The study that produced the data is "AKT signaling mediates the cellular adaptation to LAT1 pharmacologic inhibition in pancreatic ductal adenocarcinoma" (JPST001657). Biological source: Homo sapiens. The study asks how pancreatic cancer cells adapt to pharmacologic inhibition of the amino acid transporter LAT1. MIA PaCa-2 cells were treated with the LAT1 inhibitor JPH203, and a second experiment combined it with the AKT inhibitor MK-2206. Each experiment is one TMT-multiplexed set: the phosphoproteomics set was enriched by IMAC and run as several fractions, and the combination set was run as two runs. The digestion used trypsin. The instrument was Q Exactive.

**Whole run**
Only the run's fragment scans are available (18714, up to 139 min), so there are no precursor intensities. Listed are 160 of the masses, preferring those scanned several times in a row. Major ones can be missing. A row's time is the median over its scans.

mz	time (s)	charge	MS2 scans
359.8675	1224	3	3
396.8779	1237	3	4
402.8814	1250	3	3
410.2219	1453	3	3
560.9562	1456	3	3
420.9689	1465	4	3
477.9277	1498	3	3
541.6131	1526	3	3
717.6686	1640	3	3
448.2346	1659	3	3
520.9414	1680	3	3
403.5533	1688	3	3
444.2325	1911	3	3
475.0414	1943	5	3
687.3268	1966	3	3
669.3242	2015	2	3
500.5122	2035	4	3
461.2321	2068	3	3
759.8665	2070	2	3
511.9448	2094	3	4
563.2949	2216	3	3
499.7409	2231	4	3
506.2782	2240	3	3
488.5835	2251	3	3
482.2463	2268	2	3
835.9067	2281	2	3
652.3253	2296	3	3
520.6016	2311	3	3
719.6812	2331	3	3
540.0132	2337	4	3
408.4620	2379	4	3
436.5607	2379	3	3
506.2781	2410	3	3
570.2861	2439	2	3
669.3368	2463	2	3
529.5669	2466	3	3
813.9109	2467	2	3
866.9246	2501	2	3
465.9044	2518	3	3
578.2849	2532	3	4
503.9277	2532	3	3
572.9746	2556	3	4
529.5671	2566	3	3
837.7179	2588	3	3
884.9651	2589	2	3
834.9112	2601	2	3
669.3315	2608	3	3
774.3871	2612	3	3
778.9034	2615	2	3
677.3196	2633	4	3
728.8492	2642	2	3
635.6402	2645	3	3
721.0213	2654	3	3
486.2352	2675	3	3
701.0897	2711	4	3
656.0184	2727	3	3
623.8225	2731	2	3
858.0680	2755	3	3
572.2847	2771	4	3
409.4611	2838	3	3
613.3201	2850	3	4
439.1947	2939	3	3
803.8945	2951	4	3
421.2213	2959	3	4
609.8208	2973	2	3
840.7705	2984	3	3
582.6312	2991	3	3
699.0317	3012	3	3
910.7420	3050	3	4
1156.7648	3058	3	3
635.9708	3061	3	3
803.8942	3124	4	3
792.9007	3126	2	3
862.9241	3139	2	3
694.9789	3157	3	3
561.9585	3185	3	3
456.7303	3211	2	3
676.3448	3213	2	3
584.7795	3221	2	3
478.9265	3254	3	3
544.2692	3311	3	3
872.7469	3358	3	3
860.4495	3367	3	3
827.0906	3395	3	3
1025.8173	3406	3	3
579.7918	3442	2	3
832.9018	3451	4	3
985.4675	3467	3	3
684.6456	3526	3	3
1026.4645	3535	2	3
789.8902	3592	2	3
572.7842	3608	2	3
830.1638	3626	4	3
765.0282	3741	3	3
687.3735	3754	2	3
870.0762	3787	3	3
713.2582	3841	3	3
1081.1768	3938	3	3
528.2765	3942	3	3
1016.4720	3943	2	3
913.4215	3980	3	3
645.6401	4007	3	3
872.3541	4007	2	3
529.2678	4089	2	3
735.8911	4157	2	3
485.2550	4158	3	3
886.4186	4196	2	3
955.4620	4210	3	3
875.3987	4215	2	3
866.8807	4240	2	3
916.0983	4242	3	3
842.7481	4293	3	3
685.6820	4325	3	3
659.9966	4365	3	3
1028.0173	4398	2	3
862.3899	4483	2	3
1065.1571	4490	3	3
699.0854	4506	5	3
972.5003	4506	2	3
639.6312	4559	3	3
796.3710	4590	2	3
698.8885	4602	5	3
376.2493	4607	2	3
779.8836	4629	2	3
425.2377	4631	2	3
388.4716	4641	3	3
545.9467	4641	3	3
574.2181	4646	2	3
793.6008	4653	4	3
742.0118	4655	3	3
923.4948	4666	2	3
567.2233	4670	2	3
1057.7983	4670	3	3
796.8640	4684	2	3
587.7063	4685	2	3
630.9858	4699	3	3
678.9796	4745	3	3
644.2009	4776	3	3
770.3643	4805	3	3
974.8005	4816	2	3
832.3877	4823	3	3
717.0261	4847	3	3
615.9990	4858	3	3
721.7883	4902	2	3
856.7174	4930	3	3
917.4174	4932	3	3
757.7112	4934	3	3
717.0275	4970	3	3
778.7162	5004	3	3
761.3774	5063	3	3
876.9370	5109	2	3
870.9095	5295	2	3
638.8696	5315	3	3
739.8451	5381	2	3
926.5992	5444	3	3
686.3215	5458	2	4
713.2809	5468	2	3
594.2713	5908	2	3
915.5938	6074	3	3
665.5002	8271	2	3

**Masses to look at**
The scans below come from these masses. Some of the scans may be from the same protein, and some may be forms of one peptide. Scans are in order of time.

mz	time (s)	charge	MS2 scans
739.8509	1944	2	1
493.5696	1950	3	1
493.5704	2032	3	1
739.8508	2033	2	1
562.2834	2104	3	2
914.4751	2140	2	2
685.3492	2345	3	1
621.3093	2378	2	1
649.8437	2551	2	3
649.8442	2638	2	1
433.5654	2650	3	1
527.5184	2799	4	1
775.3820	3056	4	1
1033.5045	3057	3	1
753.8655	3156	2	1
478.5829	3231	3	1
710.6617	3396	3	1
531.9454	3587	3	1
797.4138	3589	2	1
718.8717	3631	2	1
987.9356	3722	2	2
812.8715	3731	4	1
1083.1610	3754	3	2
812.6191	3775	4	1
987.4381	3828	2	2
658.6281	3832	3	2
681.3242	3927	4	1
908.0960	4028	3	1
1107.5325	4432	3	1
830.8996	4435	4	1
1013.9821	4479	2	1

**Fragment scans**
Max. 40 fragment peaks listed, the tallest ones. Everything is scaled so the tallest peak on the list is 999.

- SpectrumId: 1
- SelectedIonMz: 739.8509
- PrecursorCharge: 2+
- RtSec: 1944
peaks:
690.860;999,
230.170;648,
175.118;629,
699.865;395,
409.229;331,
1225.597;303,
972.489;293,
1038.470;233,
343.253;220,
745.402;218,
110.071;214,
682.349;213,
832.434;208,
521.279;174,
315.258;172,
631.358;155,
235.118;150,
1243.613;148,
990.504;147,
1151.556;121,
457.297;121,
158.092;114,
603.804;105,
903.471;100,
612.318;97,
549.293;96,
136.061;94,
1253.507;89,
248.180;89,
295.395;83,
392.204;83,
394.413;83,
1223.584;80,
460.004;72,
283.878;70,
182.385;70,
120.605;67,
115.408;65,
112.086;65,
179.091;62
Top candidate: (tmt)-LNSSNSAS(ph)PHR
Confidence in the match: 0.99
Other candidates: none
Identified fragments:
175.118  y1+ +R
409.229  y3+ +PH
343.253  b1+ +(tmt)-L
457.297  b2+ +N
631.358  b4+ +SS
745.402  b5+ +N
832.434  b6+ +S
903.471  b7+ +A
158.092  y1-NH3+
392.204  y3-NH3+
549.293  y5-H3PO4+
1038.470  y10-H3PO4+
972.489  b8-H3PO4+
603.804  b10-H3PO4++
315.258  a1+
690.860  precursor-H3PO4++
235.118  internal PH
110.071  imm. H
112.086  imm. R-NH3
230.170  intact tag

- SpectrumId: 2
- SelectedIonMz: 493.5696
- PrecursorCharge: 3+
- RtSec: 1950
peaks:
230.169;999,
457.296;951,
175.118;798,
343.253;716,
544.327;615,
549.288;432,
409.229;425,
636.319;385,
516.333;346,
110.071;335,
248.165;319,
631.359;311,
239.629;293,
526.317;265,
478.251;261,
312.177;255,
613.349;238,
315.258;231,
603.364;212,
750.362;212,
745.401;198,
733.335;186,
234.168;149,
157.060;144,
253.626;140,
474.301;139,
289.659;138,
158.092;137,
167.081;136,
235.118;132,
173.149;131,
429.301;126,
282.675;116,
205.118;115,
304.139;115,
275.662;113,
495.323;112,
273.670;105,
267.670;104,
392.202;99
Same neutral mass as scan 1, in a different charge state and at about the same time. Recurring here: scan 1's b1+, b2+, b4+, b5+, y1+ and y3+.
Top candidate: (tmt)-LNSSNSAS(ph)PHR
Confidence in the match: 0.99
Other candidates: none
Identified fragments:
175.118  y1+ +R
312.177  y2+ +H
409.229  y3+ +P
205.118  y3++
343.253  b1+ +(tmt)-L
457.296  b2+ +N
544.327  b3+ +S
631.359  b4+ +S
745.401  b5+ +N
158.092  y1-NH3+
392.202  y3-NH3+
478.251  y4-H3PO4+
239.629  y4-H3PO4++
549.288  y5-H3PO4+
636.319  y6-H3PO4+
750.362  y7-H3PO4+
526.317  b3-H2O+
613.349  b4-H2O+
315.258  a1+
429.301  a2+
516.333  a3+
603.364  a4+
235.118  internal PH
110.071  imm. H
230.169  intact tag

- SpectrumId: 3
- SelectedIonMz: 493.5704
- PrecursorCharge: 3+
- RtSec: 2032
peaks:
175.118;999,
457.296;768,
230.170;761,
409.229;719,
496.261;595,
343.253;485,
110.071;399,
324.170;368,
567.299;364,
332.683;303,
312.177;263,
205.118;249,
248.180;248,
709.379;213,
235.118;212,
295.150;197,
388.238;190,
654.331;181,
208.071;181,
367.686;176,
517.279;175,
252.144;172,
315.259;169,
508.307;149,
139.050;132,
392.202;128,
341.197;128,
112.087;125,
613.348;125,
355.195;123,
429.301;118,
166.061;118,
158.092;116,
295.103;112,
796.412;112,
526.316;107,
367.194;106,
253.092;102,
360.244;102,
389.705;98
Same neutral mass as scan 1, at another charge. A modification may sit on another residue here, which would move the fragments between the two sites. The peaks in common include that scan's b1+, b2+, y1+ and y3+.
Top candidate: (tmt)-LNS(ph)SNSASPHR
Confidence in the match: 0.55
Other candidates: (tmt)-LNSS(ph)NSASPHR [0.40]
Identified fragments, taking the likeliest candidate:
175.118  y1+ +R
312.177  y2+ +H
409.229  y3+ +P
205.118  y3++
496.261  y4+ +S
567.299  y5+ +A
654.331  y6+ +S
343.253  b1+ +(tmt)-L
457.296  b2+ +N
158.092  y1-NH3+
295.150  y2-NH3+
392.202  y3-NH3+
526.316  b3-H3PO4+
613.348  b4-H3PO4+
315.259  a1+
429.301  a2+
235.118  internal PH
110.071  imm. H
112.087  imm. R-NH3
230.170  intact tag

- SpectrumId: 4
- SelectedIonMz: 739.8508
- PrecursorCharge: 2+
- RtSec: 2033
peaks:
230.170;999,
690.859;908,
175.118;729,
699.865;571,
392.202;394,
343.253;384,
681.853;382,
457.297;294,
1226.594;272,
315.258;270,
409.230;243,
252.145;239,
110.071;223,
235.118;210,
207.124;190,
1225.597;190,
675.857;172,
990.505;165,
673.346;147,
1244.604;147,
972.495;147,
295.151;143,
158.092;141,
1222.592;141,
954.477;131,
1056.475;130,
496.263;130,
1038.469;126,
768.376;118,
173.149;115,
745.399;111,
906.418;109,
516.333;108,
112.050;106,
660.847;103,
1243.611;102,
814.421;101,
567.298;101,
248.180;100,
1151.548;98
Top candidate: (tmt)-LNSS(ph)NSASPHR
Confidence in the match: 0.45
Other candidates: (tmt)-LNSSNS(ph)ASPHR [0.25]; (tmt)-LNS(ph)SNSASPHR [0.25]
Identified fragments, taking the likeliest candidate:
175.118  y1+ +R
409.230  y3+ +PH
496.263  y4+ +S
567.298  y5+ +A
768.376  y7+ +NS
343.253  b1+ +(tmt)-L
457.297  b2+ +N
158.092  y1-NH3+
295.151  y2-NH3+
392.202  y3-NH3+
1038.469  y10-H3PO4+
814.421  b6-H3PO4+
972.495  b8-H3PO4+
315.258  a1+
516.333  a3+
690.859  precursor-H3PO4++
207.124  internal PH-CO
235.118  internal PH
110.071  imm. H
230.170  intact tag

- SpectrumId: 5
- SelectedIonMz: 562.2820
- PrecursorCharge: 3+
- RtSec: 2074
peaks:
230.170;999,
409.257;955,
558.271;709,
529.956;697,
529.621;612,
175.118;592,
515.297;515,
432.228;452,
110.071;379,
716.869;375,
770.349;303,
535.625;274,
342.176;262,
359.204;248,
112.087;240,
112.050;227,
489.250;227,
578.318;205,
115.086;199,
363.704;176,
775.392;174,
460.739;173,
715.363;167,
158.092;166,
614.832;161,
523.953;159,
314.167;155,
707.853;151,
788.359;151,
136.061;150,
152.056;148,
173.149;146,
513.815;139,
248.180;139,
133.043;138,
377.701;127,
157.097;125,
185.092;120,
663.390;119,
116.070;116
Top candidate: (tmt)-SDGS(ph)PDTK(tmt)PSR
Confidence in the match: 0.99
Other candidates: none
Identified fragments:
175.118  y1+ +R
359.204  y3+ +PS
409.257  y5++ +TK(tmt)
515.297  y7++ +PD
432.228  b2+ +(tmt)-SD
489.250  b3+ +G
158.092  y1-NH3+
342.176  y3-NH3+
578.318  y9-H3PO4++
558.271  b4-H3PO4+
770.349  b6-H3PO4+
614.832  b8-H3PO4++
529.621  precursor-H3PO4+++
157.097  internal PS-CO
185.092  internal PS
112.087  imm. R-NH3
230.170  intact tag
529.956  precursor-H3PO4+++ isotope

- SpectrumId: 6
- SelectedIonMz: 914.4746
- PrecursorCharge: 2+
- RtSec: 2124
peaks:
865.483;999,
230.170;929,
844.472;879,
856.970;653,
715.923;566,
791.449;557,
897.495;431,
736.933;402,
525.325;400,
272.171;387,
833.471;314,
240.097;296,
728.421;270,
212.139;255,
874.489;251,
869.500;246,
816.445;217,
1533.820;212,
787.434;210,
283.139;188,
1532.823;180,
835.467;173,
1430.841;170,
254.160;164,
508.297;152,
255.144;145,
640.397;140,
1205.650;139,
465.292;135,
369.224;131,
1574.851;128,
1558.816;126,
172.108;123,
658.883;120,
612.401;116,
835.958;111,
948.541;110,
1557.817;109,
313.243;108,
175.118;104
Top candidate: (ac)-SQPGQK(tmt)PAAS(ph)PRPR
Confidence in the match: 0.90
Other candidates: none
Identified fragments:
175.118  y1+ +R
272.171  y2+ +P
525.325  y4+ +PR
897.495  b6+
254.160  y2-H2O+
255.144  y2-NH3+
508.297  y4-NH3+
833.471  y8-H3PO4+
736.933  y12-H3PO4++
240.097  b2-H2O+
1205.650  b10-H3PO4+
869.500  a6+
865.483  precursor-H3PO4++
283.139  internal QPG
640.397  internal PGQK(tmt)
230.170  intact tag

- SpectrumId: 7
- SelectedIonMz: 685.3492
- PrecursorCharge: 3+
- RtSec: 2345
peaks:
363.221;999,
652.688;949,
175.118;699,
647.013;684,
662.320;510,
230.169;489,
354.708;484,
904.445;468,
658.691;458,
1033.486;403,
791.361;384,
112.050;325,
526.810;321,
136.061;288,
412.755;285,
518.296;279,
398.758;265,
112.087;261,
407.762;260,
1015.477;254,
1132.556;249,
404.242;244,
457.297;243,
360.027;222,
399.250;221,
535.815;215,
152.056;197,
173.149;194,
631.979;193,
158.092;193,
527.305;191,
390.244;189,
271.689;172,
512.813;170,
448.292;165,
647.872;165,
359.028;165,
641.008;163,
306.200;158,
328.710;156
Top candidate: (tmt)-RRNS(ph)VVEIESSQGQR
Confidence in the match: 0.99
Other candidates: none
Identified fragments:
175.118  y1+ +R
662.320  y6+
791.361  y7+ +E
904.445  y8+ +I
1033.486  y9+ +E
1132.556  y10+ +V
271.689  b2++ +(tmt)-RR
328.710  b3++ +N
158.092  y1-NH3+
1015.477  y9-H2O+
363.221  b4-H3PO4++
412.755  b5-H3PO4++
526.810  b7-H3PO4++
647.872  b9-H3PO4++
652.688  precursor-H3PO4+++
112.087  imm. R-NH3
230.169  intact tag

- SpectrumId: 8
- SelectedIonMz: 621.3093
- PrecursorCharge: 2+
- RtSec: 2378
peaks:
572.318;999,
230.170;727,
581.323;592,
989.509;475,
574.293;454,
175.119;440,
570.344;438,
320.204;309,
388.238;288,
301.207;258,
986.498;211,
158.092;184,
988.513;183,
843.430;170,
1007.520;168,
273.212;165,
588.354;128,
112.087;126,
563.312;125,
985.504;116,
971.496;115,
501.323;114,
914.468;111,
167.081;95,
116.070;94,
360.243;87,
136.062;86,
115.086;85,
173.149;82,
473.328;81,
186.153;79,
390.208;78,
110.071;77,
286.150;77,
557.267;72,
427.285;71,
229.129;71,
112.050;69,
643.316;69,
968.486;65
Top candidate: (tmt)-ASIS(ph)PSSGAR
Confidence in the match: 0.99
Other candidates: none
Identified fragments:
175.119  y1+ +R
390.208  y4+ +SGA
574.293  y6+ +PS
301.207  b1+ +(tmt)-A
388.238  b2+ +S
501.323  b3+ +I
158.092  y1-NH3+
229.129  y2-NH3+
286.150  y3-NH3+
557.267  y6-NH3+
643.316  y7-H3PO4+
843.430  y9-H3PO4+
570.344  b4-H3PO4+
273.212  a1+
360.243  a2+
473.328  a3+
572.318  precursor-H3PO4++
112.087  imm. R-NH3
230.170  intact tag

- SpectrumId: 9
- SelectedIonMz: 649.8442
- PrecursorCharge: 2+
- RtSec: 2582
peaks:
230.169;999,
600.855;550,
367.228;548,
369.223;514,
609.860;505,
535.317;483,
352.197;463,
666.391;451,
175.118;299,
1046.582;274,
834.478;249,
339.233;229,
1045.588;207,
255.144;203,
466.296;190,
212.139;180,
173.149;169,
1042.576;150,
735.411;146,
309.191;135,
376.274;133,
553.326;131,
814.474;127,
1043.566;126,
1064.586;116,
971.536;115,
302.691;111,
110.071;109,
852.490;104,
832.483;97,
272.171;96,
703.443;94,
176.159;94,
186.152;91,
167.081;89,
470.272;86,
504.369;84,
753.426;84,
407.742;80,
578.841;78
Top candidate: (tmt)-HVS(ph)PVTPPR
Confidence in the match: 0.99
Other candidates: none
Identified fragments:
175.118  y1+ +R
272.171  y2+ +P
369.223  y3+ +P
470.272  y4+ +T
666.391  y6+ +PV
367.228  b1+ +(tmt)-H
466.296  b2+ +V
255.144  y2-NH3+
352.197  y3-NH3+
735.411  y7-H3PO4+
834.478  y8-H3PO4+
535.317  b3-H3PO4+
832.483  b6-H3PO4+
339.233  a1+
600.855  precursor-H3PO4++
110.071  imm. H
230.169  intact tag

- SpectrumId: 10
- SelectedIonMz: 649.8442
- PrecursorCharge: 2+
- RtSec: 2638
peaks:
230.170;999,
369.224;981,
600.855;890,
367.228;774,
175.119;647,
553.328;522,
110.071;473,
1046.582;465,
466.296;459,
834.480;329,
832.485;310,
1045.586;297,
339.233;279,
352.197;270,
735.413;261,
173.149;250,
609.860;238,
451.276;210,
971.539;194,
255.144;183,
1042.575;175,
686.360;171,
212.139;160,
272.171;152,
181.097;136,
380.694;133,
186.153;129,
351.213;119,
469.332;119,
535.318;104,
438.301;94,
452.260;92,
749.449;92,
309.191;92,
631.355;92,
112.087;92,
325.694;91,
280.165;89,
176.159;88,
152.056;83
The same precursor as scan 9. A modification may sit on another residue here, which would move the fragments between the two sites. The peaks in common include that scan's b1+, b2+, y1+, y2+ and y3+.
Top candidate: (tmt)-HVSPVT(ph)PPR
Confidence in the match: 0.99
Other candidates: none
Identified fragments:
175.119  y1+ +R
272.171  y2+ +P
369.224  y3+ +P
367.228  b1+ +(tmt)-H
466.296  b2+ +V
553.328  b3+ +S
325.694  b4++ +P
749.449  b5+ +V
255.144  y2-NH3+
351.213  y3-H2O+
352.197  y3-NH3+
452.260  y4-H3PO4+
735.413  y7-H3PO4+
834.480  y8-H3PO4+
535.318  b3-H2O+
832.485  b6-H3PO4+
339.233  a1+
438.301  a2+
600.855  precursor-H3PO4++
110.071  imm. H
112.087  imm. R-NH3
230.170  intact tag

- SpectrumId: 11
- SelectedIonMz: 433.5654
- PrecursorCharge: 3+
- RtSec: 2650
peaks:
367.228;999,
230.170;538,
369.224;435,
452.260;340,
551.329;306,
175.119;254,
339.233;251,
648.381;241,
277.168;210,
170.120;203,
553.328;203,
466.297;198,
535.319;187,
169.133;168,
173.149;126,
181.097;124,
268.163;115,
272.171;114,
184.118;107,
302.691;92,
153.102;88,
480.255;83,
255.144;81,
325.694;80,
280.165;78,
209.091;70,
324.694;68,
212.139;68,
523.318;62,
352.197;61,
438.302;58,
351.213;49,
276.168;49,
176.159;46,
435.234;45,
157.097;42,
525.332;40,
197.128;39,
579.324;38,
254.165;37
The same neutral mass as scan 9, in a different charge state. A modification may sit on another residue here, which would move the fragments between the two sites. Recurring here: that scan's b1+, b2+, y1+, y2+ and y3+.
Top candidate: (tmt)-HVSPVT(ph)PPR
Confidence in the match: 0.99
Other candidates: none
Identified fragments:
175.119  y1+ +R
272.171  y2+ +P
369.224  y3+ +P
367.228  b1+ +(tmt)-H
184.118  b1++
466.297  b2+ +V
553.328  b3+ +S
277.168  b3++
325.694  b4++ +P
255.144  y2-NH3+
351.213  y3-H2O+
352.197  y3-NH3+
452.260  y4-H3PO4+
551.329  y5-H3PO4+
276.168  y5-H3PO4++
648.381  y6-H3PO4+
324.694  y6-H3PO4++
535.319  b3-H2O+
268.163  b3-H2O++
339.233  a1+
438.302  a2+
525.332  a3+
169.133  internal PV-CO
197.128  internal PV
230.170  intact tag

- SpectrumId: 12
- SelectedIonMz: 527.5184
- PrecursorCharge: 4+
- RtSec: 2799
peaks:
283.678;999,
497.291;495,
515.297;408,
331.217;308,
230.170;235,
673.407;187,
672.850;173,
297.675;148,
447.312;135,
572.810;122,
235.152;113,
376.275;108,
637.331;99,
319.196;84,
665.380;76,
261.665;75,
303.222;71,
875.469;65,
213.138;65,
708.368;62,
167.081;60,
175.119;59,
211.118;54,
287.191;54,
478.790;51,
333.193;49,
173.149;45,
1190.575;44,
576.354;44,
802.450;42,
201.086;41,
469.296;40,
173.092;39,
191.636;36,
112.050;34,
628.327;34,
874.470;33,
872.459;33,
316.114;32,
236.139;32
Top candidate: (tmt)-TPS(ph)PAAEDAREPEAK(tmt)
Confidence in the match: 0.98
Other candidates: none
Identified fragments:
376.275  y1+ +K(tmt)
447.312  y2+ +A
576.354  y3+ +E
673.407  y4+ +P
802.450  y5+ +E
515.297  y7++ +AR
572.810  y8++ +D
637.331  y9++ +E
672.850  y10++ +A
708.368  y11++ +A
331.217  b1+ +(tmt)-T
628.327  y9-H2O++
497.291  b3-H3PO4+
665.380  b5-H3PO4+
303.222  a1+
173.092  internal AE-CO
201.086  internal AE
316.114  internal AED
230.170  intact tag

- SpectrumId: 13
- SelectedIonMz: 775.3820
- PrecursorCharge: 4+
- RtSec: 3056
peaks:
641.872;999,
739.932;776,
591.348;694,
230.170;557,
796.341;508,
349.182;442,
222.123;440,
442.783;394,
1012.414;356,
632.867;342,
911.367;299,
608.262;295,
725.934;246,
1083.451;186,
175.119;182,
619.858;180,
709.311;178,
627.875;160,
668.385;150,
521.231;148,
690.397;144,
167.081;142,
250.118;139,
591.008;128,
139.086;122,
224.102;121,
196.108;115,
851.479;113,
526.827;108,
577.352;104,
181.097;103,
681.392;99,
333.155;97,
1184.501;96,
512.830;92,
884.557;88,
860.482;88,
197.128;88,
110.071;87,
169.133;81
Top candidate: (tmt)-PAEK(tmt)PAETPVATS(ph)PTATDSTSGDSSR
Confidence in the match: 0.80
Other candidates: (tmt)-PAEK(tmt)PAETPVAT(ph)SPTATDSTSGDSSR [0.15]
Identified fragments, taking the likeliest candidate:
175.119  y1+ +R
349.182  y3+ +SS
521.231  y5+ +GD
608.262  y6+ +S
709.311  y7+ +T
796.341  y8+ +S
911.367  y9+ +D
1012.414  y10+ +T
1083.451  y11+ +A
1184.501  y12+ +T
884.557  b4+
442.783  b4++
526.827  b6++ +PA
591.348  b7++ +E
641.872  b8++ +T
690.397  b9++ +P
739.932  b10++ +V
632.867  b8-H2O++
681.392  b9-H2O++
860.482  b13-H3PO4++
169.133  internal PV-CO
197.128  internal PV
230.170  intact tag

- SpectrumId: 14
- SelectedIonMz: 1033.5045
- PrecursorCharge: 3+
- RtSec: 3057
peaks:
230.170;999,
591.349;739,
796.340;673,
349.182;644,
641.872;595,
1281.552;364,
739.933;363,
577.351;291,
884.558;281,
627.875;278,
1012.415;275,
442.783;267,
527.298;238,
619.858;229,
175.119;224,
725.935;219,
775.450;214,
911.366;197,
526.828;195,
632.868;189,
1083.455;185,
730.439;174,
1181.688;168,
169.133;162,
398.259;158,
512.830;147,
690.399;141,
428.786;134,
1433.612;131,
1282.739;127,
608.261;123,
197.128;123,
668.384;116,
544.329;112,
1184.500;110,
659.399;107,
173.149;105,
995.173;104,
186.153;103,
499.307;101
Top candidate: (tmt)-PAEK(tmt)PAETPVATS(ph)PTATDSTSGDSSR
Confidence in the match: 0.90
Other candidates: (tmt)-PAEK(tmt)PAETPVAT(ph)SPTATDSTSGDSSR [0.10]
Identified fragments, taking the likeliest candidate:
175.119  y1+ +R
349.182  y3+ +SS
608.261  y6+ +SGD
796.340  y8+ +ST
911.366  y9+ +D
1012.415  y10+ +T
1083.455  y11+ +A
1184.500  y12+ +T
1281.552  y13+ +P
398.259  b2+ +(tmt)-PA
527.298  b3+ +E
884.558  b4+ +K(tmt)
442.783  b4++
526.828  b6++ +PA
1181.688  b7+ +E
591.349  b7++
1282.739  b8+ +T
641.872  b8++
690.399  b9++ +P
739.933  b10++ +V
775.450  b11++ +A
632.868  b8-H2O++
499.307  a3+
169.133  internal PV-CO
197.128  internal PV
230.170  intact tag

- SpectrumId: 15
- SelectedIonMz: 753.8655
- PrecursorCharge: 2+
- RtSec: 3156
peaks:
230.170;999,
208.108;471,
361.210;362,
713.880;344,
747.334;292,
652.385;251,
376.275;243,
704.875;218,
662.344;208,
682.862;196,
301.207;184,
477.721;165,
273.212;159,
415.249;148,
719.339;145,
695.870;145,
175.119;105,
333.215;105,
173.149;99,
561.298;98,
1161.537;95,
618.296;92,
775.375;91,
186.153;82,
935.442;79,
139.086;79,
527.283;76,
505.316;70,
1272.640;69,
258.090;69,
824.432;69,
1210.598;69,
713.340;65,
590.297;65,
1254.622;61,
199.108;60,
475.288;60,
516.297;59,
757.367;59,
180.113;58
Top candidate: (tmt)-ANTS(ph)GDFEK(tmt)
Confidence in the match: 0.98
Other candidates: none
Identified fragments:
376.275  y1+ +K(tmt)
505.316  y2+ +E
652.385  y3+ +F
824.432  y5+ +GD
301.207  b1+ +(tmt)-A
415.249  b2+ +N
516.297  b3+ +T
757.367  b6-H3PO4+
273.212  a1+
704.875  precursor-H3PO4++
230.170  intact tag

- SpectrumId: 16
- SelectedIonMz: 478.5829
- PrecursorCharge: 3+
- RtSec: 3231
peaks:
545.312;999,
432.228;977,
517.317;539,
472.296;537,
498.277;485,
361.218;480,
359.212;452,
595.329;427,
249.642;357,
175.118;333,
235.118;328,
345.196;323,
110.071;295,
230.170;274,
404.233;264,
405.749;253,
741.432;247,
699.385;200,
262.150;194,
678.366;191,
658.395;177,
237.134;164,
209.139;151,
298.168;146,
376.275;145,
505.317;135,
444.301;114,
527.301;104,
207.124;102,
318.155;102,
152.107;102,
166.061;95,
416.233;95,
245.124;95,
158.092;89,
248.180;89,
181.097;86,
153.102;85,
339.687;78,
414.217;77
Top candidate: (tmt)-DSLIT(ph)PHVSR
Confidence in the match: 0.99
Other candidates: none
Identified fragments:
175.118  y1+ +R
262.150  y2+ +S
361.218  y3+ +V
498.277  y4+ +H
249.642  y4++
595.329  y5+ +P
298.168  y5++
345.196  b1+ +(tmt)-D
432.228  b2+ +S
545.312  b3+ +L
658.395  b4+ +I
158.092  y1-NH3+
245.124  y2-NH3+
678.366  y6-H3PO4+
339.687  y6-H3PO4++
414.217  b2-H2O+
527.301  b3-H2O+
741.432  b5-H3PO4+
404.233  a2+
517.317  a3+
207.124  internal PH-CO
209.139  internal HV-CO
235.118  internal PH
237.134  internal HV
110.071  imm. H
230.170  intact tag

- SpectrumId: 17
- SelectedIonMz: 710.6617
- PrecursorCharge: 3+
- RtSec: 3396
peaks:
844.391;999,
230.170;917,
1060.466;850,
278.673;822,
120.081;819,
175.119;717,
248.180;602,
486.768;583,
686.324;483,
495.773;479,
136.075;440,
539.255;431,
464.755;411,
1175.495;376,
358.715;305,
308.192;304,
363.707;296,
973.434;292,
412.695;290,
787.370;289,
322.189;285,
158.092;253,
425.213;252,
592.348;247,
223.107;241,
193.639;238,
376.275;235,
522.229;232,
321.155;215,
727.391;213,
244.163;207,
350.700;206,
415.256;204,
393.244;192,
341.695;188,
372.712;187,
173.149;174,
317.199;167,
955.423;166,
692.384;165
Top candidate: (tmt)-RTS(ph)STLDSEGTFNSYR
Confidence in the match: 0.85
Other candidates: (tmt)-RTSS(ph)TLDSEGTFNSYR [0.05]; (tmt)-RT(ph)SSTLDSEGTFNSYR [0.05]
Identified fragments, taking the likeliest candidate:
175.119  y1+ +R
425.213  y3+ +SY
539.255  y4+ +N
686.324  y5+ +F
787.370  y6+ +T
844.391  y7+ +G
973.434  y8+ +E
1060.466  y9+ +S
1175.495  y10+ +D
193.639  b1++ +(tmt)-R
244.163  b2++ +T
158.092  y1-NH3+
321.155  y2-NH3+
522.229  y4-NH3+
955.423  y8-H2O+
278.673  b3-H3PO4++
322.189  b4-H3PO4++
372.712  b5-H3PO4++
412.695  b5-H2O++
486.768  b7-H3PO4++
120.081  imm. F
136.075  imm. Y
230.170  intact tag

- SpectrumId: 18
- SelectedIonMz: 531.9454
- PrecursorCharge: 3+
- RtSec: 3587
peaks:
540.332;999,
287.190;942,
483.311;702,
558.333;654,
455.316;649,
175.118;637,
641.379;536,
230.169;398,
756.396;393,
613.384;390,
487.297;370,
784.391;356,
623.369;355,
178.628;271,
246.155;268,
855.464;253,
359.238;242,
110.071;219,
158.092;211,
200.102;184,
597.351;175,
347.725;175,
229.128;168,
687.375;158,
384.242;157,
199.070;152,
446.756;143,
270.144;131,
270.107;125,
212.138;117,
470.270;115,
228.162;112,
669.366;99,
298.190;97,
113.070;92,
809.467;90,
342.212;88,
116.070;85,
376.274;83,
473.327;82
Top candidate: (tmt)-GPVGTVS(ph)EAQLAR
Confidence in the match: 0.99
Other candidates: none
Identified fragments:
175.118  y1+ +R
246.155  y2+ +A
359.238  y3+ +L
487.297  y4+ +Q
558.333  y5+ +A
687.375  y6+ +E
287.190  b1+ +(tmt)-G
384.242  b2+ +P
483.311  b3+ +V
540.332  b4+ +G
641.379  b5+ +T
158.092  y1-NH3+
229.128  y2-NH3+
342.212  y3-NH3+
470.270  y4-NH3+
669.366  y6-H2O+
756.396  y7-H3PO4+
855.464  y8-H3PO4+
623.369  b5-H2O+
809.467  b7-H3PO4+
455.316  a3+
613.384  a5+
200.102  internal AQ
230.169  intact tag

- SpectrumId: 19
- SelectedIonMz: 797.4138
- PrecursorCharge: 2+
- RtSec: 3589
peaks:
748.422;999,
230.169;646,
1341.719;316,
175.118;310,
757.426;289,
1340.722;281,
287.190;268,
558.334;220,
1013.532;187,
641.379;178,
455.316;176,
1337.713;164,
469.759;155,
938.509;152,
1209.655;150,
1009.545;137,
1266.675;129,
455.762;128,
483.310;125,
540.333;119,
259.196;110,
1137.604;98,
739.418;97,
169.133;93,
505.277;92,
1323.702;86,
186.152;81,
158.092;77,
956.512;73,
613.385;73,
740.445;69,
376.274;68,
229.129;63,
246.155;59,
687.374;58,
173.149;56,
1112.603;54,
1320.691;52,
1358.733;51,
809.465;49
Same neutral mass as scan 18, in a different charge state and at about the same time. Shared peaks include scan 18's b1+, b3+, b4+, b5+, y1+, y2+, y5+ and y6+.
Top candidate: (tmt)-GPVGTVS(ph)EAQLAR
Confidence in the match: 0.99
Other candidates: none
Identified fragments:
175.118  y1+ +R
246.155  y2+ +A
558.334  y5+ +AQL
687.374  y6+ +E
287.190  b1+ +(tmt)-G
483.310  b3+ +PV
540.333  b4+ +G
641.379  b5+ +T
740.445  b6+ +V
158.092  y1-NH3+
229.129  y2-NH3+
956.512  y9-H3PO4+
1013.532  y10-H3PO4+
1112.603  y11-H3PO4+
1209.655  y12-H3PO4+
809.465  b7-H3PO4+
938.509  b8-H3PO4+
1009.545  b9-H3PO4+
1137.604  b10-H3PO4+
259.196  a1+
455.316  a3+
613.385  a5+
748.422  precursor-H3PO4++
230.169  intact tag

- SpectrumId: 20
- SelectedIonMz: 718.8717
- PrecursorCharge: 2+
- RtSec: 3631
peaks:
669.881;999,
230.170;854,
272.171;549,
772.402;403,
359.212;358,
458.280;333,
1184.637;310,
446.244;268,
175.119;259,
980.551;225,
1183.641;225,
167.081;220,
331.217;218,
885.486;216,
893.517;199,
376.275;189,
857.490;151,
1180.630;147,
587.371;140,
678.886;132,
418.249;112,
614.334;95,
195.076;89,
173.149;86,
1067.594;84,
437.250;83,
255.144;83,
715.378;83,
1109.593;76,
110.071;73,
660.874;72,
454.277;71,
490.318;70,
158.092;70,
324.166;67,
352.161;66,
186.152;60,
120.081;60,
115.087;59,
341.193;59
Top candidate: (tmt)-ESPATGILS(ph)PR
Confidence in the match: 0.99
Other candidates: none
Identified fragments:
175.119  y1+ +R
272.171  y2+ +P
359.212  b1+ +(tmt)-E
446.244  b2+ +S
614.334  b4+ +PA
715.378  b5+ +T
772.402  b6+ +G
885.486  b7+ +I
158.092  y1-NH3+
255.144  y2-NH3+
341.193  y3-H3PO4+
454.277  y4-H3PO4+
324.166  y5-H2O++
893.517  y9-H3PO4+
980.551  b8-H2O+
1067.594  b9-H3PO4+
331.217  a1+
418.249  a2+
857.490  a7+
669.881  precursor-H3PO4++
230.170  intact tag

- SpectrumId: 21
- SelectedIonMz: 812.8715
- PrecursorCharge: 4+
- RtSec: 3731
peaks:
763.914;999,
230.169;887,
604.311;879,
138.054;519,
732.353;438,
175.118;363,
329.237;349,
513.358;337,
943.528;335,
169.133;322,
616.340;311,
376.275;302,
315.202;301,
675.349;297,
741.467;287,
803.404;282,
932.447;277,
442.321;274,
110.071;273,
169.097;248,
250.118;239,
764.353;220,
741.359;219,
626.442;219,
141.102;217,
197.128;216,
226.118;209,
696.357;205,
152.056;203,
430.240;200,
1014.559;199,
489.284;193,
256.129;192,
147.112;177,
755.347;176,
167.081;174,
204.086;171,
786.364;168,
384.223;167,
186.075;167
Top candidate: (tmt)-TSADAQEPAS(ph)PVVSPQQS(ph)PPTSPHTWR with an M+1 precursor
Confidence in the match: 0.15
Other candidates: (tmt)-TSADAQEPAS(ph)PVVSPQQSPPTS(ph)PHTWR with an M+1 precursor [0.15]; (tmt)-TSADAQEPASPVVSPQQS(ph)PPTS(ph)PHTWR with an M+1 precursor [0.15]; (tmt)-TSADAQEPASPVVS(ph)PQQS(ph)PPTSPHTWR with an M+1 precursor [0.10]; other [0.45]
Identified fragments, taking the likeliest candidate:
175.118  y1+ +R
696.357  y5+
489.284  b3+ +(tmt)-TSA
604.311  b4+ +D
675.349  b5+ +A
803.404  b6+ +Q
932.447  b7+ +E
110.071  imm. H
230.169  intact tag

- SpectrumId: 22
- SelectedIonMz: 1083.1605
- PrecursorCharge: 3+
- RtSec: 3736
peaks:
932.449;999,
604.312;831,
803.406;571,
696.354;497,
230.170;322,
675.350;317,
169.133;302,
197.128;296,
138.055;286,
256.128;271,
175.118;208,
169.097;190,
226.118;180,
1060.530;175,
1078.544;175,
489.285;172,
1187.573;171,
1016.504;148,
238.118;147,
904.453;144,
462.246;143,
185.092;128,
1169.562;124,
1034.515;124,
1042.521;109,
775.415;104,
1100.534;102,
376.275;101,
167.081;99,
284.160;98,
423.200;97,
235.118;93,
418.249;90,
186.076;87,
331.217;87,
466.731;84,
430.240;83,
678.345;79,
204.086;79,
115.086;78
Top candidate: (tmt)-TSADAQEPASPVVS(ph)PQQS(ph)PPTSPHTWR
Confidence in the match: 0.35
Other candidates: (tmt)-TSADAQEPASPVVSPQQS(ph)PPTS(ph)PHTWR [0.30]; (tmt)-TSADAQEPASPVVS(ph)PQQSPPTS(ph)PHTWR [0.20]; other [0.15]
Identified fragments, taking the likeliest candidate:
175.118  y1+ +R
462.246  y3+ +TW
696.354  y5+ +PH
1078.544  y9+
331.217  b1+ +(tmt)-T
418.249  b2+ +S
489.285  b3+ +A
604.312  b4+ +D
675.350  b5+ +A
803.406  b6+ +Q
932.449  b7+ +E
1100.534  b9+ +PA
1187.573  b10+ +S
678.345  y5-H2O+
1060.530  y9-H2O+
1169.562  b10-H2O+
775.415  a6+
904.453  a7+
167.081  internal SP-H2O
169.097  internal PA
169.133  internal PV-CO
185.092  internal SP
197.128  internal PV
226.118  internal PQ
235.118  internal PH
238.118  internal PAS-H2O
256.128  internal PAS
284.160  internal SPV
423.200  internal TSPH
230.170  intact tag

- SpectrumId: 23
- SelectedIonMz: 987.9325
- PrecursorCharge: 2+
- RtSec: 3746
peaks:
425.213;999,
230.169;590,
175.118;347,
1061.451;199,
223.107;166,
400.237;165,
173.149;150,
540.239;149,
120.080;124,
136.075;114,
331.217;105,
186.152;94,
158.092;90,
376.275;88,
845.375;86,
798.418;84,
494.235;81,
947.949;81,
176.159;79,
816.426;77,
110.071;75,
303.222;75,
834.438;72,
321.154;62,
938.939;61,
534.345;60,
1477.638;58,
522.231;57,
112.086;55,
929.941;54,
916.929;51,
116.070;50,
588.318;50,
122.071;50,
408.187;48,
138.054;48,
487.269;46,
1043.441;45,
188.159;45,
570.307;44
Top candidate: (tmt)-TSSTLDSEGT(ph)FN(deam)SYR
Confidence in the match: 0.75
Other candidates: other [0.25]
Identified fragments:
175.118  y1+ +R
425.213  y3+ +SY
540.239  y4+ +N(deam)
331.217  b1+ +(tmt)-T
834.438  b6+
158.092  y1-NH3+
321.154  y2-NH3+
408.187  y3-NH3+
522.231  y4-H2O+
1043.441  y9-H3PO4+
400.237  b2-H2O+
487.269  b3-H2O+
588.318  b4-H2O+
816.426  b6-H2O+
303.222  a1+
938.939  precursor-H3PO4++
112.086  imm. R-NH3
120.080  imm. F
136.075  imm. Y
230.169  intact tag

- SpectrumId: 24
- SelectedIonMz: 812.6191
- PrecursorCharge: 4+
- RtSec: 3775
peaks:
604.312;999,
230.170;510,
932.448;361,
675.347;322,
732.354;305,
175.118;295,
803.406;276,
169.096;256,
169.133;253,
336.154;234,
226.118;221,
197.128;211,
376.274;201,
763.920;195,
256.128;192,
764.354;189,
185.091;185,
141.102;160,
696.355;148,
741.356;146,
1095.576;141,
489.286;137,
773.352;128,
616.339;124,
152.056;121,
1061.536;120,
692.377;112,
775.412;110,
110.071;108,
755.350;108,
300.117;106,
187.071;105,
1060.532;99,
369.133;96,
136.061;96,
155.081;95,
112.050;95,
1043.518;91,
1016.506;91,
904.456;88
Top candidate: (tmt)-TSADAQEPAS(ph)PVVSPQQSPPTS(ph)PHTWR
Confidence in the match: 0.25
Other candidates: (tmt)-TSADAQEPASPVVSPQQS(ph)PPTS(ph)PHTWR [0.25]; (tmt)-TSADAQEPASPVVS(ph)PQQSPPTS(ph)PHTWR [0.20]; other [0.30]
Identified fragments, taking the likeliest candidate:
175.118  y1+ +R
696.355  y5+
489.286  b3+ +(tmt)-TSA
604.312  b4+ +D
675.347  b5+ +A
803.406  b6+ +Q
932.448  b7+ +E
1060.532  y9-H3PO4+
775.412  a6+
904.456  a7+
110.071  imm. H
230.170  intact tag
1061.536  y9-H3PO4+ isotope

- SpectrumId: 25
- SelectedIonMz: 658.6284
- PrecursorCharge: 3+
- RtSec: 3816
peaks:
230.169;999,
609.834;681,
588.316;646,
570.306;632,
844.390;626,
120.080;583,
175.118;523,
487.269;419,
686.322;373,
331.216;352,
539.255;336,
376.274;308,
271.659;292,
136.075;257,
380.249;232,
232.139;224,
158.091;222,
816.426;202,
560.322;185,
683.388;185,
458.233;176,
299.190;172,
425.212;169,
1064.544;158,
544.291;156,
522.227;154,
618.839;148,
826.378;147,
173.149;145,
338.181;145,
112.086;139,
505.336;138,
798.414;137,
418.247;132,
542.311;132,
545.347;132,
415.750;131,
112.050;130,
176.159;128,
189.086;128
Relative to scan 17, this peptide measures about 156.10 Da lighter. The peaks in common include that scan's y1+, y3+, y4+, y5+ and y7+.
Top candidate: (tmt)-TSS(ph)TLDSEGTFNSYR
Confidence in the match: 0.75
Other candidates: (tmt)-TSST(ph)LDSEGTFNSYR [0.20]
Identified fragments, taking the likeliest candidate:
175.118  y1+ +R
338.181  y2+ +Y
425.212  y3+ +S
539.255  y4+ +N
686.322  y5+ +F
844.390  y7+ +GT
331.216  b1+ +(tmt)-T
418.247  b2+ +S
158.091  y1-NH3+
522.227  y4-NH3+
826.378  y7-H2O+
487.269  b3-H3PO4+
588.316  b4-H3PO4+
816.426  b6-H3PO4+
112.086  imm. R-NH3
120.080  imm. F
136.075  imm. Y
230.169  intact tag

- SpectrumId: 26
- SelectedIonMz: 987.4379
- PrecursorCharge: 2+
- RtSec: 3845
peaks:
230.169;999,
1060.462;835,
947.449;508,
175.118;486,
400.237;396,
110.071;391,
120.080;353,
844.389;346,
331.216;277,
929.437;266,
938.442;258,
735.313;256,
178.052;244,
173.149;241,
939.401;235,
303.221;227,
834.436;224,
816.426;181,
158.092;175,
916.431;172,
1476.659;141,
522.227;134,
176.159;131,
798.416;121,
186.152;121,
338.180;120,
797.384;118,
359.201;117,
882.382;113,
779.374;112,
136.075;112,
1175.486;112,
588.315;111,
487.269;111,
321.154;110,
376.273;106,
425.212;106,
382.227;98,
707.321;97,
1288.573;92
Relative to scan 17, this peptide measures about 156.10 Da lighter. The peaks in common include scan 17's y1+, y3+, y7+, y9+ and y10+.
Top candidate: (tmt)-TS(ph)STLDSEGTFNSYR
Confidence in the match: 0.95
Other candidates: none
Identified fragments:
175.118  y1+ +R
338.180  y2+ +Y
425.212  y3+ +S
844.389  y7+
1060.462  y9+ +SE
1175.486  y10+ +D
1288.573  y11+ +L
1476.659  y13+ +ST
331.216  b1+ +(tmt)-T
158.092  y1-NH3+
321.154  y2-NH3+
522.227  y4-NH3+
400.237  b2-H3PO4+
487.269  b3-H3PO4+
588.315  b4-H3PO4+
816.426  b6-H3PO4+
303.221  a1+
938.442  precursor-H3PO4++
120.080  imm. F
136.075  imm. Y
230.169  intact tag

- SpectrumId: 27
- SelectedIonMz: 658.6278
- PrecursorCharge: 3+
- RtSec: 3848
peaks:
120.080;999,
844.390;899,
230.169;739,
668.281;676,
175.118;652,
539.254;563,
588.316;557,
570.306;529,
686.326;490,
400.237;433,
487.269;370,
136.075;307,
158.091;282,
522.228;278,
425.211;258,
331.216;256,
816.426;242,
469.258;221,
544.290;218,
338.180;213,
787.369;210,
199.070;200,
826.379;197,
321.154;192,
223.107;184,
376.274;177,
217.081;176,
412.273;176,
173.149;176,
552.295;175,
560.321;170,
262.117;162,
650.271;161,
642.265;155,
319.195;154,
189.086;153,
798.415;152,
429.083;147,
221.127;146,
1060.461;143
The same neutral mass as scan 26, in a different charge state and at about the same time. The peaks in common include that scan's b1+, y1+, y2+, y3+, y7+ and y9+.
Top candidate: (tmt)-TS(ph)STLDSEGTFNSYR
Confidence in the match: 0.85
Other candidates: (tmt)-TSS(ph)TLDSEGTFNSYR [0.10]
Identified fragments, taking the likeliest candidate:
175.118  y1+ +R
338.180  y2+ +Y
425.211  y3+ +S
539.254  y4+ +N
686.326  y5+ +F
787.369  y6+ +T
844.390  y7+ +G
1060.461  y9+ +SE
331.216  b1+ +(tmt)-T
158.091  y1-NH3+
321.154  y2-NH3+
522.228  y4-NH3+
826.379  y7-H2O+
400.237  b2-H3PO4+
487.269  b3-H3PO4+
588.316  b4-H3PO4+
668.281  b4-H2O+
816.426  b6-H3PO4+
189.086  internal ST
199.070  internal SE-H2O
217.081  internal SE
262.117  internal FN
120.080  imm. F
136.075  imm. Y
230.169  intact tag

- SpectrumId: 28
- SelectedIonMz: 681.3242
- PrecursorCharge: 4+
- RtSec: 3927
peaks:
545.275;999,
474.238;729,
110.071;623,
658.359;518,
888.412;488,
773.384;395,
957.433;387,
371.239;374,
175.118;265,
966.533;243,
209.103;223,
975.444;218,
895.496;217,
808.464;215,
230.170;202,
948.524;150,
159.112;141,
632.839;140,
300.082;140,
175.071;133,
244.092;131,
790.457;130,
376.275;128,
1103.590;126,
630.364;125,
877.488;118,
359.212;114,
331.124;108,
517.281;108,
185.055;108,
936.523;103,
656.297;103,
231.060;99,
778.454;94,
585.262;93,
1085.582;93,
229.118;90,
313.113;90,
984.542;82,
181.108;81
Top candidate: (tmt)-EDALDDSVSSSSVHAS(ph)PLASSPVR
Confidence in the match: 0.45
Other candidates: (tmt)-EDALDDSVSSSSVHASPLASS(ph)PVR [0.40]; (tmt)-EDALDDSVSSSSVHASPLAS(ph)SPVR [0.10]
Identified fragments, taking the likeliest candidate:
175.118  y1+ +R
371.239  y3+ +PV
359.212  b1+ +(tmt)-E
474.238  b2+ +D
545.275  b3+ +A
658.359  b4+ +L
773.384  b5+ +D
888.412  b6+ +D
975.444  b7+ +S
808.464  y8-H2O+
895.496  y9-H3PO4+
966.533  y10-H3PO4+
1103.590  y11-H3PO4+
957.433  b7-H2O+
517.281  a3+
630.364  a4+
175.071  internal SS
181.108  internal HA-CO
209.103  internal HA
229.118  internal LD
231.060  internal DD
110.071  imm. H
230.170  intact tag

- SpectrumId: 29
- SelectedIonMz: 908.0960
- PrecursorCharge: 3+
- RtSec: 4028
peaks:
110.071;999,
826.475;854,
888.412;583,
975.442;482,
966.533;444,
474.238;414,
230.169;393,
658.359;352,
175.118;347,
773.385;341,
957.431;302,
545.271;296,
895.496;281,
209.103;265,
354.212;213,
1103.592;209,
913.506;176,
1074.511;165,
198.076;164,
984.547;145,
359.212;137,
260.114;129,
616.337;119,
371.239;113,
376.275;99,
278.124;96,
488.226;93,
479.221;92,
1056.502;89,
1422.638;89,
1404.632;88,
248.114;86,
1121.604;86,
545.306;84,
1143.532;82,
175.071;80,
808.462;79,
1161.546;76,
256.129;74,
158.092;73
Top candidate: (tmt)-EDALDDSVSSSSVHAS(ph)PLASSPVR
Confidence in the match: 0.60
Other candidates: (tmt)-EDALDDSVSSSS(ph)VHASPLASSPVR [0.15]; (tmt)-EDALDDSVSSS(ph)SVHASPLASSPVR [0.15]; (tmt)-EDALDDSVSS(ph)SSVHASPLASSPVR [0.05]
Identified fragments, taking the likeliest candidate:
175.118  y1+ +R
371.239  y3+ +PV
545.306  y5+ +SS
616.337  y6+ +A
826.475  y8+ +PL
359.212  b1+ +(tmt)-E
474.238  b2+ +D
545.271  b3+ +A
658.359  b4+ +L
773.385  b5+ +D
888.412  b6+ +D
975.442  b7+ +S
1074.511  b8+ +V
1161.546  b9+ +S
1422.638  b12+ +SSS
158.092  y1-NH3+
354.212  y3-NH3+
808.462  y8-H2O+
895.496  y9-H3PO4+
966.533  y10-H3PO4+
1103.592  y11-H3PO4+
957.431  b7-H2O+
1056.502  b8-H2O+
1143.532  b9-H2O+
1404.632  b12-H2O+
175.071  internal SS
209.103  internal HA
110.071  imm. H
230.169  intact tag

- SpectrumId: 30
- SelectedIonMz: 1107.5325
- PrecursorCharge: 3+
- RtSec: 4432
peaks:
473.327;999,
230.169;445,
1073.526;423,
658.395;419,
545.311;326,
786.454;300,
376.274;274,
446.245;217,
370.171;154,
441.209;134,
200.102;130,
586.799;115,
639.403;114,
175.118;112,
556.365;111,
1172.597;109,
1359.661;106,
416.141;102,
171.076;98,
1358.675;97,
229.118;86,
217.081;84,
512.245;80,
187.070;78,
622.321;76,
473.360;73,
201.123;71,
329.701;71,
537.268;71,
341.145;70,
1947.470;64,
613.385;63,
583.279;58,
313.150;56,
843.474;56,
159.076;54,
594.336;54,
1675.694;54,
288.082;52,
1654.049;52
Top candidate: (tmt)-TDVIQGDDVADATSEVEVSSTSETT(ph)PK(tmt) with an M+1 precursor
Confidence in the match: 0.65
Other candidates: other [0.35]
Identified fragments:
376.274  y1+ +K(tmt)
473.327  y2+ +P
446.245  b2+ +(tmt)-TD
545.311  b3+ +V
658.395  b4+ +I
786.454  b5+ +Q
843.474  b6+ +G
1073.526  b8+ +DD
1172.597  b9+ +V
556.365  y3-H3PO4+
159.076  internal AD-CO
187.070  internal AD
201.123  internal EV-CO
217.081  internal SE
229.118  internal EV
288.082  internal GDD
416.141  internal QGDD
230.169  intact tag

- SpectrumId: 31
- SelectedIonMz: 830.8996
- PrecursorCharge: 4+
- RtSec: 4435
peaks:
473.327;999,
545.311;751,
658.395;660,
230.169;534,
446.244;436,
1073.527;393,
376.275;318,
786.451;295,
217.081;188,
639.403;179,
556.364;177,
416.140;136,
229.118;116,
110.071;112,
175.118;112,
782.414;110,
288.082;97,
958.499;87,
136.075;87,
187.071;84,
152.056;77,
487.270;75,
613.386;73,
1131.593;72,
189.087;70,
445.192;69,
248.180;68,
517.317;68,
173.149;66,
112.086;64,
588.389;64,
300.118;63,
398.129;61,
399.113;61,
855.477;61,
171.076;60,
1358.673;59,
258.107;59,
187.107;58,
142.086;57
Top candidate: (tmt)-TDVIQGDDVADATSEVEVSSTSETT(ph)PK(tmt) with an M+1 precursor
Confidence in the match: 0.80
Other candidates: other [0.20]
Identified fragments:
376.275  y1+ +K(tmt)
473.327  y2+ +P
446.244  b2+ +(tmt)-TD
545.311  b3+ +V
658.395  b4+ +I
786.451  b5+ +Q
958.499  b7+ +GD
1073.527  b8+ +D
556.364  y3-H3PO4+
517.317  a3+
171.076  internal TS-H2O
187.071  internal AD
187.107  internal VS
189.087  internal TS
217.081  internal SE
229.118  internal EV
258.107  internal ADA
288.082  internal GDD
416.140  internal QGDD
445.192  internal SEVE
230.169  intact tag

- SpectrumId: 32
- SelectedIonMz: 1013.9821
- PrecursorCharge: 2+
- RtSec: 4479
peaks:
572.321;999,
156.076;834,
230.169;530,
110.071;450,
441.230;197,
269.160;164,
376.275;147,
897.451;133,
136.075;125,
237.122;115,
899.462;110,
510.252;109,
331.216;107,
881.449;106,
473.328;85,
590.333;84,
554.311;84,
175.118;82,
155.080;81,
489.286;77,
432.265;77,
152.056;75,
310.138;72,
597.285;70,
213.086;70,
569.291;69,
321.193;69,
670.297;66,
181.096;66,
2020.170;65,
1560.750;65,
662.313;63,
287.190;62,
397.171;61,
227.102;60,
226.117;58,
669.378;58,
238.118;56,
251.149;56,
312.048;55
Top candidate: (tmt)-TTGT(ph)PPDSSLVTYELH
Confidence in the match: 0.50
Other candidates: (tmt)-TTGTPPDS(ph)SLVTYELH [0.25]; (tmt)-TTGTPPDSS(ph)LVTYELH [0.20]
Identified fragments, taking the likeliest candidate:
156.076  y1+ +H
269.160  y2+ +L
662.313  y5+ +TYE
331.216  b1+ +(tmt)-T
432.265  b2+ +T
489.286  b3+ +G
670.297  b4+ +T(ph)
251.149  y2-H2O+
572.321  b4-H3PO4+
669.378  b5-H3PO4+
881.449  b7-H3PO4+
213.086  internal PD
310.138  internal PPD
397.171  internal PPDS
597.285  internal PPDSSL
110.071  imm. H
136.075  imm. Y
230.169  intact tag

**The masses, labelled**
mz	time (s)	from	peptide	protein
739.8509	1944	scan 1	(tmt)-LNSSNSAS(ph)PHR	RANBP2
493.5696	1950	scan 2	(tmt)-LNSSNSAS(ph)PHR	RANBP2
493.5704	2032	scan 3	(tmt)-LNS(ph)SNSASPHR (site uncertain)	RANBP2
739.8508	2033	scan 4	(tmt)-LNSS(ph)NSASPHR (site uncertain)	RANBP2
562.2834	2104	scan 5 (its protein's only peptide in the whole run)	(tmt)-SDGS(ph)PDTK(tmt)PSR	PRCC (rests on one peptide)
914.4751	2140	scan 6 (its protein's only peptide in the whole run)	(ac)-SQPGQK(tmt)PAAS(ph)PRPR	CAST (rests on one peptide)
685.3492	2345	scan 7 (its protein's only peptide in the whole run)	(tmt)-RRNS(ph)VVEIESSQGQR	ZNF337 (rests on one peptide)
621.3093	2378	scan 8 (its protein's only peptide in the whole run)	(tmt)-ASIS(ph)PSSGAR	ZNF101 (rests on one peptide)
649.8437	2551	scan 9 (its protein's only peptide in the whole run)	(tmt)-HVS(ph)PVTPPR	ADAM9 (rests on one peptide)
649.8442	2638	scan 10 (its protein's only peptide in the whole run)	(tmt)-HVSPVT(ph)PPR	ADAM9 (rests on one peptide)
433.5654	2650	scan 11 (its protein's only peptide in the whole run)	(tmt)-HVSPVT(ph)PPR	ADAM9 (rests on one peptide)
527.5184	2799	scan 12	(tmt)-TPS(ph)PAAEDAREPEAK(tmt)	SYMPK
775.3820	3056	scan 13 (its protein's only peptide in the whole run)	(tmt)-PAEK(tmt)PAETPVATS(ph)PTATDSTSGDSSR (site uncertain)	RAD23B (rests on one peptide)
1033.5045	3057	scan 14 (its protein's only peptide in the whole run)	(tmt)-PAEK(tmt)PAETPVATS(ph)PTATDSTSGDSSR (site uncertain)	RAD23B (rests on one peptide)
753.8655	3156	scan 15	(tmt)-ANTS(ph)GDFEK(tmt)	RANBP2 (or a close relative)
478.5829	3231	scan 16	(tmt)-DSLIT(ph)PHVSR	RANBP2 (or a close relative)
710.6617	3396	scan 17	(tmt)-RTS(ph)STLDSEGTFNSYR (site uncertain)	TBC1D5
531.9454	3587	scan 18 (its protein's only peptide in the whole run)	(tmt)-GPVGTVS(ph)EAQLAR	MYOF (rests on one peptide)
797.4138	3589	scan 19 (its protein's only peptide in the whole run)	(tmt)-GPVGTVS(ph)EAQLAR	MYOF (rests on one peptide)
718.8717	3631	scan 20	(tmt)-ESPATGILS(ph)PR	RANBP2
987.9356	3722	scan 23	(tmt)-TSSTLDSEGT(ph)FN(deam)SYR (uncertain)	TBC1D5, if the peptide is right
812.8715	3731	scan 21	(tmt)-TSADAQEPAS(ph)PVVSPQQS(ph)PPTSPHTWR with an M+1 precursor (only a guess)	REPS1, if the peptide is right
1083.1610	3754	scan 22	(tmt)-TSADAQEPASPVVS(ph)PQQS(ph)PPTSPHTWR (site uncertain)	REPS1
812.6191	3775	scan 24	(tmt)-TSADAQEPAS(ph)PVVSPQQSPPTS(ph)PHTWR (only a guess)	REPS1, if the peptide is right
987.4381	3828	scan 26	(tmt)-TS(ph)STLDSEGTFNSYR	TBC1D5
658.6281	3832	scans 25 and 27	(tmt)-TS(ph)STLDSEGTFNSYR (site uncertain)	TBC1D5
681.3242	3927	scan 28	(tmt)-EDALDDSVSSSSVHAS(ph)PLASSPVR (site uncertain)	RANBP2 (or a close relative)
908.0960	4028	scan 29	(tmt)-EDALDDSVSSSSVHAS(ph)PLASSPVR (site uncertain)	RANBP2 (or a close relative)
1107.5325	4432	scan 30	(tmt)-TDVIQGDDVADATSEVEVSSTSETT(ph)PK(tmt) with an M+1 precursor (uncertain)	RANBP2, if the peptide is right
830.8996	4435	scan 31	(tmt)-TDVIQGDDVADATSEVEVSSTSETT(ph)PK(tmt) with an M+1 precursor (uncertain)	RANBP2, if the peptide is right
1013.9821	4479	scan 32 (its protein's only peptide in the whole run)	(tmt)-TTGT(ph)PPDSSLVTYELH (site uncertain)	DCTN2 (rests on one peptide)

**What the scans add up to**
- Scans 1, 2, 3, 4, 15, 16, 20, 28 and 29: 5 peptides of E3 SUMO-protein ligase RanBP2 (RANBP2, P49792). These scans cover residues 830-840, 947-957, 1990-1998, 2231-2254 and 2446-2455 of its 3224 residues. 3 of the peptides could also come from a close relative. Scans 30 and 31 may belong here too.
- Scans 17, 25, 26 and 27: 2 peptides of TBC1 domain family member 5 (TBC1D5, Q92609). These scans cover residues 41-56 of its 795 residues. Scan 23 may belong here too.